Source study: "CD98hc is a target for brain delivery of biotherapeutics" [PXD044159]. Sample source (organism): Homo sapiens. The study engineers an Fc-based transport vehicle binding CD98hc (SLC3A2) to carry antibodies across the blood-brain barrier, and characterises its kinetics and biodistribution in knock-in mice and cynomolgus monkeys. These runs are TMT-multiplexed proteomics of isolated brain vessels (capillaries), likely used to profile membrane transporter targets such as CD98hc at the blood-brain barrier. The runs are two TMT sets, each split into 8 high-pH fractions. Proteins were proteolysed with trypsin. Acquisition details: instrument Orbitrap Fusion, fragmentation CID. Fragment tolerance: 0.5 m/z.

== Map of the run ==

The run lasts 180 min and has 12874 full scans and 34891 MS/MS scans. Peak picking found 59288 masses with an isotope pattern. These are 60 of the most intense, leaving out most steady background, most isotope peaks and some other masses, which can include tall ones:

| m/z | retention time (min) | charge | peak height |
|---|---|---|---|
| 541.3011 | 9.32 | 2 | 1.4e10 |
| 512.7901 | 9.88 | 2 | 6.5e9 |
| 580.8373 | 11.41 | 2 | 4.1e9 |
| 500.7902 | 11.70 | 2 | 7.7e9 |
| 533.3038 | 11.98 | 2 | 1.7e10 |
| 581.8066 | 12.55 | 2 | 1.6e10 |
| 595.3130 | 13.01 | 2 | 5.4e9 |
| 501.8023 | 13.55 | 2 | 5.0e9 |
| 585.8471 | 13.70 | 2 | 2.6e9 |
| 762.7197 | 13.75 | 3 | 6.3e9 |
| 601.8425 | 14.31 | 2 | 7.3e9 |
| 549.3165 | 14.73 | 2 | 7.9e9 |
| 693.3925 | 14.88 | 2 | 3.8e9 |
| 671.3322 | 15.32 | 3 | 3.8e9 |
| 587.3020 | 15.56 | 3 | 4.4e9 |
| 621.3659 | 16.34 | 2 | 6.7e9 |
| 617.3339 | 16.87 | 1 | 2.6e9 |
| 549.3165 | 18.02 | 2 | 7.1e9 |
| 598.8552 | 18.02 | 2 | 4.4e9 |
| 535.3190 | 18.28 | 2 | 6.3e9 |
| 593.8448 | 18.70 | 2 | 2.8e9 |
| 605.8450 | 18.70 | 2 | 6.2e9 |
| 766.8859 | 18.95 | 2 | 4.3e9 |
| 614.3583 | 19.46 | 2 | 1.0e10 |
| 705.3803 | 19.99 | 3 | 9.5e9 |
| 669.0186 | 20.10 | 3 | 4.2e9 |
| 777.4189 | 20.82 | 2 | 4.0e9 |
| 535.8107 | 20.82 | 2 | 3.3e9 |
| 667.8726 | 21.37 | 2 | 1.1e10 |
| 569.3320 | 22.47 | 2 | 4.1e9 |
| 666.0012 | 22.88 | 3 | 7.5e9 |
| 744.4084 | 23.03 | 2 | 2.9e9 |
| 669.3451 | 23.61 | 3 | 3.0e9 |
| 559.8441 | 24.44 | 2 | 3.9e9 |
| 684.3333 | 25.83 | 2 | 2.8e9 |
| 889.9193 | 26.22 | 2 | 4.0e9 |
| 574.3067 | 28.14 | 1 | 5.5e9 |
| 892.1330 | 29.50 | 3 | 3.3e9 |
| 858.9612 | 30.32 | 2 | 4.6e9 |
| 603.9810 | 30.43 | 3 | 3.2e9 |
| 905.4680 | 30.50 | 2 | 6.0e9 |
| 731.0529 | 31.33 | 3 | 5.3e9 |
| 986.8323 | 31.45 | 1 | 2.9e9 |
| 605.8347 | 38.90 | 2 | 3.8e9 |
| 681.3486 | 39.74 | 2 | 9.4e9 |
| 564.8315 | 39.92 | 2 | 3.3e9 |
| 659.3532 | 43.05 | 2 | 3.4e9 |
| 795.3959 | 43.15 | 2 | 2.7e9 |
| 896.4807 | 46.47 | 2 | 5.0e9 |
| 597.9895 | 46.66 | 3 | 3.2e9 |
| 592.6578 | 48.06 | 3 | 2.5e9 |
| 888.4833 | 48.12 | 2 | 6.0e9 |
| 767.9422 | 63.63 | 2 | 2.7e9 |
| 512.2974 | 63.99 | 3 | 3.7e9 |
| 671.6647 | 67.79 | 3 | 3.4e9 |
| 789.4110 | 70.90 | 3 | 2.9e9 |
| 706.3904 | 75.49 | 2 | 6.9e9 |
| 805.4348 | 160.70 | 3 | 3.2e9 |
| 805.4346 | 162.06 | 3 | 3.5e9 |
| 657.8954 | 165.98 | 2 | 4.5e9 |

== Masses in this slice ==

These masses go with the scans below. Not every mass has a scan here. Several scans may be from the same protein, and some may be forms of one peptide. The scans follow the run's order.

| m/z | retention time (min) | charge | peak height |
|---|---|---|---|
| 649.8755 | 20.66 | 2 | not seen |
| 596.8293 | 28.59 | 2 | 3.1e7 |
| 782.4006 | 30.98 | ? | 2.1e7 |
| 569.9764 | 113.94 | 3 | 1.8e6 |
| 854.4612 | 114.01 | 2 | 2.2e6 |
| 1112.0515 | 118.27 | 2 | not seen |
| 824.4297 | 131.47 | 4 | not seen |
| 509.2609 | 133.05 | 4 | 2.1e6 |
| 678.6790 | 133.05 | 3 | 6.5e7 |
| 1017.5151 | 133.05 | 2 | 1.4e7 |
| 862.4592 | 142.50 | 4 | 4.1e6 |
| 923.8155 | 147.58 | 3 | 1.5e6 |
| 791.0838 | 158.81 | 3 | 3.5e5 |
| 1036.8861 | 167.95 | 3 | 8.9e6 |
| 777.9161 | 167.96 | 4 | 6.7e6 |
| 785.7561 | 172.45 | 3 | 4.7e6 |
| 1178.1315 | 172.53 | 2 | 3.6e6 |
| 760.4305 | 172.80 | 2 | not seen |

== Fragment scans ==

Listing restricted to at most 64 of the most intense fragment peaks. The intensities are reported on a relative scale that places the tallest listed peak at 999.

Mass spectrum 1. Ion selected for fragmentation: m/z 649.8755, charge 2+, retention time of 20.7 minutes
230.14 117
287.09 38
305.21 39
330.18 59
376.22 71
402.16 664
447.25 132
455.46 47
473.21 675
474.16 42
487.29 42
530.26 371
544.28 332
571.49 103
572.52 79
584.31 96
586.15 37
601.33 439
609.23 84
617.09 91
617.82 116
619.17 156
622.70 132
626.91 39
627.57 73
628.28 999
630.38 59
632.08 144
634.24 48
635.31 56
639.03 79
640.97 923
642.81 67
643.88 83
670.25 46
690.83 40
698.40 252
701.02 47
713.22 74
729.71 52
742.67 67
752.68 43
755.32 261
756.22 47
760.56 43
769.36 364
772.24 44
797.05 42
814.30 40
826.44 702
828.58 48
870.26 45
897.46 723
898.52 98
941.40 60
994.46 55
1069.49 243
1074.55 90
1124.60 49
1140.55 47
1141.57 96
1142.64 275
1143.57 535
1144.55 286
Annotated peaks: y1 +K(tmt) (376.22), y2 +P (473.21), y3 +Q (601.33), y5 +PG (755.32), y7 +EG (941.40), b2 +(tmt)-QE (487.29), b3 +G (544.28), b5 +PG (698.40), b6 +Q (826.44), y3-NH3 (584.31), a1 (330.18), prec-H2O^2+ (640.97), y2 M+1 (474.16), y5 M+1 (756.22)
Suggested sequence: (tmt)-QEGPGQPK(tmt)
Probability: 0.99

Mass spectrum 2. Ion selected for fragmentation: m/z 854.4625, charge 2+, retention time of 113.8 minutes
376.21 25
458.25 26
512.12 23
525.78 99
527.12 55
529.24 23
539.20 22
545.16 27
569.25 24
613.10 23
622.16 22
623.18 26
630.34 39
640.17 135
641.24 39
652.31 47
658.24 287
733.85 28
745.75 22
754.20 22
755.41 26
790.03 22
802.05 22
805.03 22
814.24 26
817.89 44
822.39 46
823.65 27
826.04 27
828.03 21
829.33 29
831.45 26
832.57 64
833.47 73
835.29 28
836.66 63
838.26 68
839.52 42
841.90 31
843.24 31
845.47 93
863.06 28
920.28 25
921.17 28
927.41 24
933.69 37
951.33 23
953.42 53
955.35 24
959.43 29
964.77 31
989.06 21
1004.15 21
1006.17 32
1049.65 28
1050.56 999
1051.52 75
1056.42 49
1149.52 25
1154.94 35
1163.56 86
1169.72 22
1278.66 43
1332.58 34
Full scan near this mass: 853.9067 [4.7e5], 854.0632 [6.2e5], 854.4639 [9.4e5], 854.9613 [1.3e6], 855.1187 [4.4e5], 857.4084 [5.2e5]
Annotated peaks: y1 +K(tmt) (376.21), y2 +Y (539.20), y3 +L (652.31), y6 +PGF (953.42), y7 +P (1050.56), y7^2+ (525.78), y8 +L (1163.56), b5 (545.16), b6 +L (658.24), b7 +P (755.41), b10 +PGF (1056.42), b12 +LY (1332.58), b5-H2O (527.12), b6-H2O (640.17), b8-NH3 (835.29), prec-H2O^2+ (845.47), y7 M+1 (1051.52)
Suggested sequence: EASQELPPGFLYK(tmt)
Probability: 0.99

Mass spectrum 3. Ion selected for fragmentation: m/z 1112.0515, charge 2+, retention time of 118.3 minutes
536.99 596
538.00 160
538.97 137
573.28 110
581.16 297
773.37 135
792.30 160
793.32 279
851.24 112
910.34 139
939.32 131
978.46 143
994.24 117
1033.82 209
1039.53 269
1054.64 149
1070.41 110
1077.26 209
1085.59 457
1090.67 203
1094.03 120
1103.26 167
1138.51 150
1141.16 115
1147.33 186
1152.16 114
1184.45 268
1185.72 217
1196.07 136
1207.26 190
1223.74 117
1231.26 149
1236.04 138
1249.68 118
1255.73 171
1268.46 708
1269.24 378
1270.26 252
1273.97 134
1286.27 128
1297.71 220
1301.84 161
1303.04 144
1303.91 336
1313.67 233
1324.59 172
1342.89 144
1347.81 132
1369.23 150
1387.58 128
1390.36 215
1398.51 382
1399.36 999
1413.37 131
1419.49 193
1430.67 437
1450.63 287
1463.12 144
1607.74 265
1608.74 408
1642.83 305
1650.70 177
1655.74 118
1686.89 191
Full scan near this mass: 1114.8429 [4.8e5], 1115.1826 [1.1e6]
Annotated peaks: y4 (581.16), y6 +PD (793.32), y8 +YE (1085.59), y9 +V (1184.45), y10 +E (1313.67), y11 +H (1450.63), y13 +SL (1650.70), b3 +(tmt)-LTE (573.28), b5 +SL (773.37), b6 +H (910.34), b7 +E (1039.53), b8 +V (1138.51), b10 +YE (1430.67), b12 +PD (1642.83), prec-H2O^2+ (1103.26)
Suggested sequence: (tmt)-LTESLHEVYEPDWYGR
Probability: 0.99

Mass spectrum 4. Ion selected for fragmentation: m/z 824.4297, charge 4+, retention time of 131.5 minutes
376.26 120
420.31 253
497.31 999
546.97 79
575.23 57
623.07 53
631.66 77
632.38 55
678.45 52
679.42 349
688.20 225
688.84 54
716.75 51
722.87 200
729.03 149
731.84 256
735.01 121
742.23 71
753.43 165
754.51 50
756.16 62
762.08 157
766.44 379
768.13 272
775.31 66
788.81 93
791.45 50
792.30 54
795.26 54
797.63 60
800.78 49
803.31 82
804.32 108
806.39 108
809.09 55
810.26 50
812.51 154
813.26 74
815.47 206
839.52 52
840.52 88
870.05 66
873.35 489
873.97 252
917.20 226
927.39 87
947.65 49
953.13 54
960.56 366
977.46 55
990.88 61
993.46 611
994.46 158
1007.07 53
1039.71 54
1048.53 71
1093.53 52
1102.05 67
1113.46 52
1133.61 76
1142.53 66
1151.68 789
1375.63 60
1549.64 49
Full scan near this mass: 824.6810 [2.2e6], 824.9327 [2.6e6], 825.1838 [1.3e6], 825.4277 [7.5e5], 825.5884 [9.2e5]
Annotated peaks: y1 +K(tmt) (376.26), y5 (742.23), y6 +P (839.52), y6^2+ (420.31), y8 +PG (993.46), y8^2+ (497.31), y9^2+ +V (546.97), y16^2+ (873.35), y17^2+ +S (917.20), y18^2+ +S (960.56), b3 +(tmt)-EDT (575.23), b11 (1375.63), b12^2+ +S (731.84), b13 +S (1549.64), b20^2+ (1102.05), b21^2+ +V (1151.68), b18-H2O^2+ (1007.07), b21-H2O^2+ (1142.53), y8 M+1 (994.46)
Suggested sequence: (tmt)-EDTPTSSLDSLSSPSPVTTAVPGPPGPDK(tmt)
Probability: 0.90

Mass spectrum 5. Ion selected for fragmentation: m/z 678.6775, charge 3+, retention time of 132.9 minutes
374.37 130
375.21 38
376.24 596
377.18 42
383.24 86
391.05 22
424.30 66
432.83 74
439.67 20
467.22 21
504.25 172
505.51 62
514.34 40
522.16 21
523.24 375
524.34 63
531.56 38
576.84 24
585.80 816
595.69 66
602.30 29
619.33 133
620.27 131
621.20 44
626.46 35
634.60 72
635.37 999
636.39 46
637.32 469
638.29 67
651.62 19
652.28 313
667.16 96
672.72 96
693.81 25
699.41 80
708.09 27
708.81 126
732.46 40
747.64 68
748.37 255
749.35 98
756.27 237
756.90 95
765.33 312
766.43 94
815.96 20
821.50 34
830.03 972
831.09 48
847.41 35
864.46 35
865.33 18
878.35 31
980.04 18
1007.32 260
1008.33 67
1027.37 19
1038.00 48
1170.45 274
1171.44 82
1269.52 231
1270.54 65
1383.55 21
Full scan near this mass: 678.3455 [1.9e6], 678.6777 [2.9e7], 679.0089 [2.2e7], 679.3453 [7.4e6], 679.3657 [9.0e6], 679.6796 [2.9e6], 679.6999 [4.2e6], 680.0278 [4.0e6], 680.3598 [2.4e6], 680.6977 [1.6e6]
Annotated peaks: y1 +K(tmt) (376.24), y2 +F (523.24), y3 +N (637.32), y4 +Q (765.33), y4^2+ (383.24), y5 +V (864.46), y5^2+ (432.83), y6^2+ +Y (514.34), b3 +(tmt)-DEQ (602.30), b5 +FE (878.35), b6 +E (1007.32), b6^2+ (504.25), b7 +Y (1170.45), b7^2+ (585.80), b8 +V (1269.52), b8^2+ (635.37), b9^2+ +Q (699.41), b10^2+ +N (756.27), b11^2+ +F (830.03), y3-H2O (619.33), y4-NH3 (748.37), y5-NH3 (847.41), b7-H2O^2+ (576.84), prec-H2O^3+ (672.72), y1 M+1 (377.18), y2 M+1 (524.34), y3 M+1 (638.29), y4 M+1 (766.43), y5 M+1 (865.33), b6 M+1 (1008.33), b7 M+1 (1171.44), b8 M+1 (1270.54)
Suggested sequence: (tmt)-DEQFEEYVQNFK(tmt)
Probability: 0.99

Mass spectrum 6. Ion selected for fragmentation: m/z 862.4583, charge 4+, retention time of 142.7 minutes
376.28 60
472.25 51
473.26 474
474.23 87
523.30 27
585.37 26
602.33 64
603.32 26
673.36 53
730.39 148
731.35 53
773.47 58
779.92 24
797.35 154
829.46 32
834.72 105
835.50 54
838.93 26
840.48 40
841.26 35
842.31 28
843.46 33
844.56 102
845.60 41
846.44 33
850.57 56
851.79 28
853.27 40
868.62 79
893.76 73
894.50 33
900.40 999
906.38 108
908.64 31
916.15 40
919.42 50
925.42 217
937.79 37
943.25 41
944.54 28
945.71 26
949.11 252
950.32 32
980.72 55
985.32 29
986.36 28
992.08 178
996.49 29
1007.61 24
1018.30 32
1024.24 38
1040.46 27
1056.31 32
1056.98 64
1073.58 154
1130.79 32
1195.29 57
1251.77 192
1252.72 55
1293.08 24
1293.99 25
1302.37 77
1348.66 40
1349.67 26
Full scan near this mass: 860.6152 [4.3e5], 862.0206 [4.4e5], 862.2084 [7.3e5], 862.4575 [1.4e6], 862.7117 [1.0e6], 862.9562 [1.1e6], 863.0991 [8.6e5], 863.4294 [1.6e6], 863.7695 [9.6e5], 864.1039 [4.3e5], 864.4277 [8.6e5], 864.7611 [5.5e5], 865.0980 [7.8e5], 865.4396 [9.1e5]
Annotated peaks: y1 +K(tmt) (376.28), y2 +P (473.26), y3 +E (602.33), y4 +A (673.36), y5 +G (730.39), y6 +I (843.46), y7 +T (944.54), b15^2+ (916.15), b16^2+ +E (980.72), b18^2+ +GE (1073.58), b19^2+ +N (1130.79), b20^2+ +E (1195.29), b21^2+ +I (1251.77), y2 M+1 (474.23), y3 M+1 (603.32), y5 M+1 (731.35)
Suggested sequence: (tmt)-VIPSVVIEPASNHEEEGENEITIGAEPK(tmt) as its M+1 isotope
Probability: 0.95

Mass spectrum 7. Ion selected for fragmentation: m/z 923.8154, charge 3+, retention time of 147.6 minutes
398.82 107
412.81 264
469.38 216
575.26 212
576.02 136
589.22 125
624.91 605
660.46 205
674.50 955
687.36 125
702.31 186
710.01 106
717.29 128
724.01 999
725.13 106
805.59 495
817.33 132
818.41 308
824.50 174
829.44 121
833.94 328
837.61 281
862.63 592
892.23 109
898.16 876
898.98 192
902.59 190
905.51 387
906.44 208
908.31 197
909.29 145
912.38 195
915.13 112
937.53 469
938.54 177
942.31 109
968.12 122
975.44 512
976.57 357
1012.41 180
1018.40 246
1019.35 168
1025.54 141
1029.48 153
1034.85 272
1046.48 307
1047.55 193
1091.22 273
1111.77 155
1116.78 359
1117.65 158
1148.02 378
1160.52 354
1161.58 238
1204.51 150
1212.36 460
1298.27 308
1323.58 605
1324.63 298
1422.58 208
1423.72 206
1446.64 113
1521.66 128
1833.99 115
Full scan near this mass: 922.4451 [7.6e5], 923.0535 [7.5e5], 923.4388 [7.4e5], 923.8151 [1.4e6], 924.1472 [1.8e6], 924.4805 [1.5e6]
Annotated peaks: y5 (589.22), y6 +I (702.31), y7 +D (817.33), y9 +GT (975.44), y10 +A (1046.48), y11 +N (1160.52), y12 +Y (1323.58), y13 +V (1422.58), y14 +V (1521.66), y22^3+ (818.41), b4 (687.36), b5 +H (824.50), b5^2+ (412.81), b6 +L (937.53), b6^2+ (469.38), b8^2+ +PD (575.26), b9^2+ +V (624.91), b10^2+ +V (674.50), b11 +V (1446.64), b11^2+ (724.01), b12^2+ +Y (805.59), b13^2+ +N (862.63), b14^2+ +A (898.16), b17^2+ +GTD (1034.85), b18^2+ +I (1091.22), b19^2+ +L (1148.02), b20^2+ +E (1212.36), b22^2+ +GD (1298.27), y10-NH3 (1029.48), b15-H2O (1833.99), b16-H2O^2+ (968.12), b17-H2O^2+ (1025.54), b6 M+1 (938.54), y9 M+1 (976.57), y10 M+1 (1047.55), y11 M+1 (1161.58), y12 M+1 (1324.63), y13 M+1 (1423.72)
Suggested sequence: (tmt)-SLQEHLPDVVVYNAGTDILEGDR
Probability: 0.99

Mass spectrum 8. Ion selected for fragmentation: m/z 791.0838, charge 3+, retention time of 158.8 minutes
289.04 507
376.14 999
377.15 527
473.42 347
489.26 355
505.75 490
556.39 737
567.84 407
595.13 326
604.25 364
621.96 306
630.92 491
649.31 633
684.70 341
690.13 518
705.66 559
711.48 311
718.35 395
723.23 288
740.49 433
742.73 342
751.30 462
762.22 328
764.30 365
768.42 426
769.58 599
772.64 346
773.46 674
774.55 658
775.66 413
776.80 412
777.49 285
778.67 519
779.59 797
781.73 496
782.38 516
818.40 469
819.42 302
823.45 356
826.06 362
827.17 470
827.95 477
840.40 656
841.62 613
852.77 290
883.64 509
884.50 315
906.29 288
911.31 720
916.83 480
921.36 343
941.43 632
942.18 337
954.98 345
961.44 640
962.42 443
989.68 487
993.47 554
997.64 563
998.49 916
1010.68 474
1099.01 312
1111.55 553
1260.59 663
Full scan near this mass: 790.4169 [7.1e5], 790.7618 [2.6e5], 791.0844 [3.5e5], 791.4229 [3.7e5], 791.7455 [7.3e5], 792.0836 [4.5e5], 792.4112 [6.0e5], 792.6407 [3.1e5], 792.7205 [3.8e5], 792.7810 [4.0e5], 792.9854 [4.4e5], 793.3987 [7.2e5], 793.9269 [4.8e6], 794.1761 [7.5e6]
Annotated peaks: y5 (595.13), y9 (993.47), y12 +PAV (1260.59), y12^2+ (630.92), b6 (840.40), b9 +AVT (1111.55), b12^2+ +PAV (690.13), b13^2+ +G (718.35), b20^2+ (1099.01), y7 or b15-H2O^2+ (823.45)
Suggested sequence: (tmt)-AEEPLAAVTPAVGLDLGM(ox)DTR
Probability: 0.90

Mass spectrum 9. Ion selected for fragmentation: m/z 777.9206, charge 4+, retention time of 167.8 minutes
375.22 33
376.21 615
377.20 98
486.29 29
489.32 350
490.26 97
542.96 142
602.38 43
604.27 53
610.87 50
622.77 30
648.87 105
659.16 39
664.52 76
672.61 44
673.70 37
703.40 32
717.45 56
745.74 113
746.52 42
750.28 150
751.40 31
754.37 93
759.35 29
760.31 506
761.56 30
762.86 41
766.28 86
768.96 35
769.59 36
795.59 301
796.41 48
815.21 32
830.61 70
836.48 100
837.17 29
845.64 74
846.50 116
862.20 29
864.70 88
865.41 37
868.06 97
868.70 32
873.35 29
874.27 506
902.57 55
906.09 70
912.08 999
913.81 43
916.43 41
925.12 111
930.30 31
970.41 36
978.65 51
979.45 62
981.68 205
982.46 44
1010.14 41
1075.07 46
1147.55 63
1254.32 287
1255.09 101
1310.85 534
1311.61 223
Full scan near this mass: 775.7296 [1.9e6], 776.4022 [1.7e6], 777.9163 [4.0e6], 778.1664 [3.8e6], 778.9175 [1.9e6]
Annotated peaks: y1 +K(tmt) (376.21), y2 +I (489.32), y3 +L (602.38), y4 +D (717.45), y5 +E (846.50), y8 +GED (1147.55), y12^2+ (760.31), b7^2+ (486.29), b8^2+ +I (542.96), b10^2+ +DQ (664.52), b11^2+ +Y (745.74), b12^2+ +V (795.59), b14^2+ +TG (874.27), b15^2+ +T (925.12), b16^2+ +I (981.68), b17^2+ +G (1010.14), b21^2+ (1254.32), b22^2+ +L (1310.85), y1 M+1 (377.20), y2 M+1 (490.26)
Suggested sequence: (tmt)-RAEISNAIDQYVTGTIGEDEDLIK(tmt)
Probability: 0.99

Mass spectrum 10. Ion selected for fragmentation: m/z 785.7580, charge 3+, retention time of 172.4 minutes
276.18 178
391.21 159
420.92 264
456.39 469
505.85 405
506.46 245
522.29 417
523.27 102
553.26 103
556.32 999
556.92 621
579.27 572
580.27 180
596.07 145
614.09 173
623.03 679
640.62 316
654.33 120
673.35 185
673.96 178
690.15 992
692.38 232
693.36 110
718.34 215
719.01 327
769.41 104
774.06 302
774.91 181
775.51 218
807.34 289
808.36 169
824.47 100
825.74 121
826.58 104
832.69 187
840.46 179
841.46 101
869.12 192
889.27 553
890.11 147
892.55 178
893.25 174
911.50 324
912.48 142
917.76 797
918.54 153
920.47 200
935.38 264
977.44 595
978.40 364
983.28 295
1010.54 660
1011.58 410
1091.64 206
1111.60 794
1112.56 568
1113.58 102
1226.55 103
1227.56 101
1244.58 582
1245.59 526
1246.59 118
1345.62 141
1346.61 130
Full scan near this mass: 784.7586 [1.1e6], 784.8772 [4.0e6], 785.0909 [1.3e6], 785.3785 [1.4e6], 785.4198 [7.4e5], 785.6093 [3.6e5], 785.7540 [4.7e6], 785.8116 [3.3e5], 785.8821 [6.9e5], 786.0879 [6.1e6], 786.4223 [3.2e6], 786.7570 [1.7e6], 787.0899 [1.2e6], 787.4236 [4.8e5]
Relative to scan 8, the neutral mass is about 15.98 Da lighter. The peaks in common include that scan's b6, b9, b12^2+ and b13^2+. Shifted by that mass, divided by the ion's charge: scan 8's y5 to 579.27, y9 to 977.44, y12 to 1244.58, y12^2+ to 623.03.
Annotated peaks: y2 +TR (276.18), y3 +D (391.21), y4 +M (522.29), y5 +G (579.27), y6 +L (692.38), y7 +D (807.34), y8 +L (920.47), y9 +G (977.44), y12 +PAV (1244.58), y12^2+ (623.03), y13 +T (1345.62), y13^2+ (673.35), b5 (769.41), b6 +A (840.46), b6^2+ (420.92), b7 +A (911.50), b8 +V (1010.54), b9 +T (1111.60), b11^2+ +PA (640.62), b12^2+ +V (690.15), b13^2+ +G (718.34), b15^2+ +LD (832.69), b16^2+ +L (889.27), b17^2+ +G (917.76), b18^2+ +M (983.28), y12-H2O (1226.55), y4 M+1 (523.27), y5 M+1 (580.27), y6 M+1 (693.36), y7 M+1 (808.36), b6 M+1 (841.46), b7 M+1 (912.48), y9 M+1 (978.40), b8 M+1 (1011.58), b9 M+1 (1112.56), y12-H2O M+1 (1227.56), y12 M+1 (1245.59), y13 M+1 (1346.61)
Suggested sequence: (tmt)-AEEPLAAVTPAVGLDLGMDTR
Probability: 0.90

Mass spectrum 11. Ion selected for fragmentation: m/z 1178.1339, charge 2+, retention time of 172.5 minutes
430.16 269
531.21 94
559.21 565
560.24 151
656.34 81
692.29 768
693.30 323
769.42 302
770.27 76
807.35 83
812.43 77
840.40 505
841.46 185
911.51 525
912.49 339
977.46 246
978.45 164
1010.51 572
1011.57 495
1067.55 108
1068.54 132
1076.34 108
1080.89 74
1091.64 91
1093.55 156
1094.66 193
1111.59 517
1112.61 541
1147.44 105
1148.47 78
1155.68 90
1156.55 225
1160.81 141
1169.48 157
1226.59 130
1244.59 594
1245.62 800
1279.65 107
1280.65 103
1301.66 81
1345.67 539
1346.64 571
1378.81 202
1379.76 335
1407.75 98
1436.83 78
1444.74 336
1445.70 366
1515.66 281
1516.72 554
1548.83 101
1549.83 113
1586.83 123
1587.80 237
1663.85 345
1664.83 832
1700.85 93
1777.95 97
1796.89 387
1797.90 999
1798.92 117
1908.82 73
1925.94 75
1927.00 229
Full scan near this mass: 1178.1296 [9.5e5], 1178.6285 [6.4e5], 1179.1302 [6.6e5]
Same neutral mass as scan 10, in a different charge state and at about the same time. Shared peaks include scan 10's b7, b8, b9, y6, y7, y9, y12 and y13.
Annotated peaks: y6 (692.29), y7 +D (807.35), y9 +GL (977.46), y10 +V (1076.34), y11 +A (1147.44), y12 +P (1244.59), y13 +T (1345.67), y14 +V (1444.74), y15 +A (1515.66), y16 +A (1586.83), y18 +PL (1796.89), y19 +E (1925.94), b2 +(tmt)-AE (430.16), b3 +E (559.21), b4 +P (656.34), b5 +L (769.42), b6 +A (840.40), b7 +A (911.51), b8 +V (1010.51), b9 +T (1111.59), b11 +PA (1279.65), b12 +V (1378.81), b14 +GL (1548.83), b15 +D (1663.85), y12-H2O (1226.59), y19-NH3 (1908.82), b9-H2O (1093.55), a3 (531.21), a6 (812.43), a13 (1407.75), b3 M+1 (560.24), y6 M+1 (693.30), b5 M+1 (770.27), b6 M+1 (841.46), b7 M+1 (912.49), y9 M+1 (978.45), y11 M+1 (1148.47), b11 M+1 (1280.65), y13 M+1 (1346.64), y14 M+1 (1445.70), b14 M+1 (1549.83)
Suggested sequence: (tmt)-AEEPLAAVTPAVGLDLGMDTR
Probability: 0.90

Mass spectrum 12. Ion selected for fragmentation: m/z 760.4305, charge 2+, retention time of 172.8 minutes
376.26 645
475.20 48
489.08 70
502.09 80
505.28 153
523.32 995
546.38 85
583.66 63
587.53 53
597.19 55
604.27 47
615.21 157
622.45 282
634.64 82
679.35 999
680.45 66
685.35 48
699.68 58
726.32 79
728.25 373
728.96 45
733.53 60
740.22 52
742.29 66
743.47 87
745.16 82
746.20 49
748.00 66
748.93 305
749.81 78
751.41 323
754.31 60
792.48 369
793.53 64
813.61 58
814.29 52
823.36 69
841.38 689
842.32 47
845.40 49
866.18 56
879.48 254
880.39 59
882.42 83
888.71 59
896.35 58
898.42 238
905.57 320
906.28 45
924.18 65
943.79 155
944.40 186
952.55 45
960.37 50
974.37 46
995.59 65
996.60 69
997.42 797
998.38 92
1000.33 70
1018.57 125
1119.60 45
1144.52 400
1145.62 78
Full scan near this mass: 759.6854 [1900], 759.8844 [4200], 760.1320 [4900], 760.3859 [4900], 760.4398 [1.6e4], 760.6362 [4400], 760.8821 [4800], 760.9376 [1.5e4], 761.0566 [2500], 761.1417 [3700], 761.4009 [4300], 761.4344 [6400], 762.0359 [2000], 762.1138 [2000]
Annotated peaks: y1 +K(tmt) (376.26), y2 +F (523.32), y3 +V (622.45), y4 +G (679.35), y5 +I (792.48), y6 +I (905.57), y7 +I (1018.57), b5 (502.09), b6 +I (615.21), b7 +I (728.25), b8 +I (841.38), b9 +G (898.42), b10 +V (997.42), b11 +F (1144.52), y2-H2O (505.28), y3-H2O (604.27), b6-H2O (597.19), b8-H2O (823.36), prec-H2O^2+ (751.41), y4 M+1 (680.45), y5 M+1 (793.53), b8 M+1 (842.32), b10 M+1 (998.38), b11 M+1 (1145.62)
Suggested sequence: DGDDVIIIGVFK(tmt)
Probability: 0.99

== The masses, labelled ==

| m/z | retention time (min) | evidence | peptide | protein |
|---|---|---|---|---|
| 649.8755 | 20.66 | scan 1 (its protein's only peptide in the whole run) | (tmt)-QEGPGQPK(tmt) | PRKRIP1 (rests on one peptide) |
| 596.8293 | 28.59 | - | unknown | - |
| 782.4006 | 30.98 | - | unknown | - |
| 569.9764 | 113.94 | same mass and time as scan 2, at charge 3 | EASQELPPGFLYK(tmt) | AMPH |
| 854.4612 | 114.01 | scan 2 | EASQELPPGFLYK(tmt) | AMPH |
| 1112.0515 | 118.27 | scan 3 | (tmt)-LTESLHEVYEPDWYGR | AMPH |
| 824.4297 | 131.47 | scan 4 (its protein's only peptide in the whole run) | (tmt)-EDTPTSSLDSLSSPSPVTTAVPGPPGPDK(tmt) | ARHGAP10 (rests on one peptide) |
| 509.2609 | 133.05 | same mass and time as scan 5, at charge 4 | (tmt)-DEQFEEYVQNFK(tmt) | AMPH |
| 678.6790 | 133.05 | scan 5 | (tmt)-DEQFEEYVQNFK(tmt) | AMPH |
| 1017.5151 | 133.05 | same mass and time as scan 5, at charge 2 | (tmt)-DEQFEEYVQNFK(tmt) | AMPH |
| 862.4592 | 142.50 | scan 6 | (tmt)-VIPSVVIEPASNHEEEGENEITIGAEPK(tmt) as its M+1 isotope | AMPH |
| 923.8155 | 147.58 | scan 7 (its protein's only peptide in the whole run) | (tmt)-SLQEHLPDVVVYNAGTDILEGDR | HDAC11 (rests on one peptide) |
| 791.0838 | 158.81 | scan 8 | (tmt)-AEEPLAAVTPAVGLDLGM(ox)DTR | AMPH |
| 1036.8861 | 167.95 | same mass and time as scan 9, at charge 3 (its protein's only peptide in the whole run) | (tmt)-RAEISNAIDQYVTGTIGEDEDLIK(tmt) | ATIC (rests on one peptide) |
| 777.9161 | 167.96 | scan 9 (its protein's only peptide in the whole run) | (tmt)-RAEISNAIDQYVTGTIGEDEDLIK(tmt) | ATIC (rests on one peptide) |
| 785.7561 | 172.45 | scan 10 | (tmt)-AEEPLAAVTPAVGLDLGMDTR | AMPH |
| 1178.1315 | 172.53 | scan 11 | (tmt)-AEEPLAAVTPAVGLDLGMDTR | AMPH |
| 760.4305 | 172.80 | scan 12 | DGDDVIIIGVFK(tmt) | PDIA4 |

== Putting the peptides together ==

- Scans 2, 3, 5, 6, 8, 10 and 11: 5 peptides of Amphiphysin (AMPH, P49418). These scans cover residues 36-47, 77-92, 437-457, 539-566 and 614-626 of its 695 residues.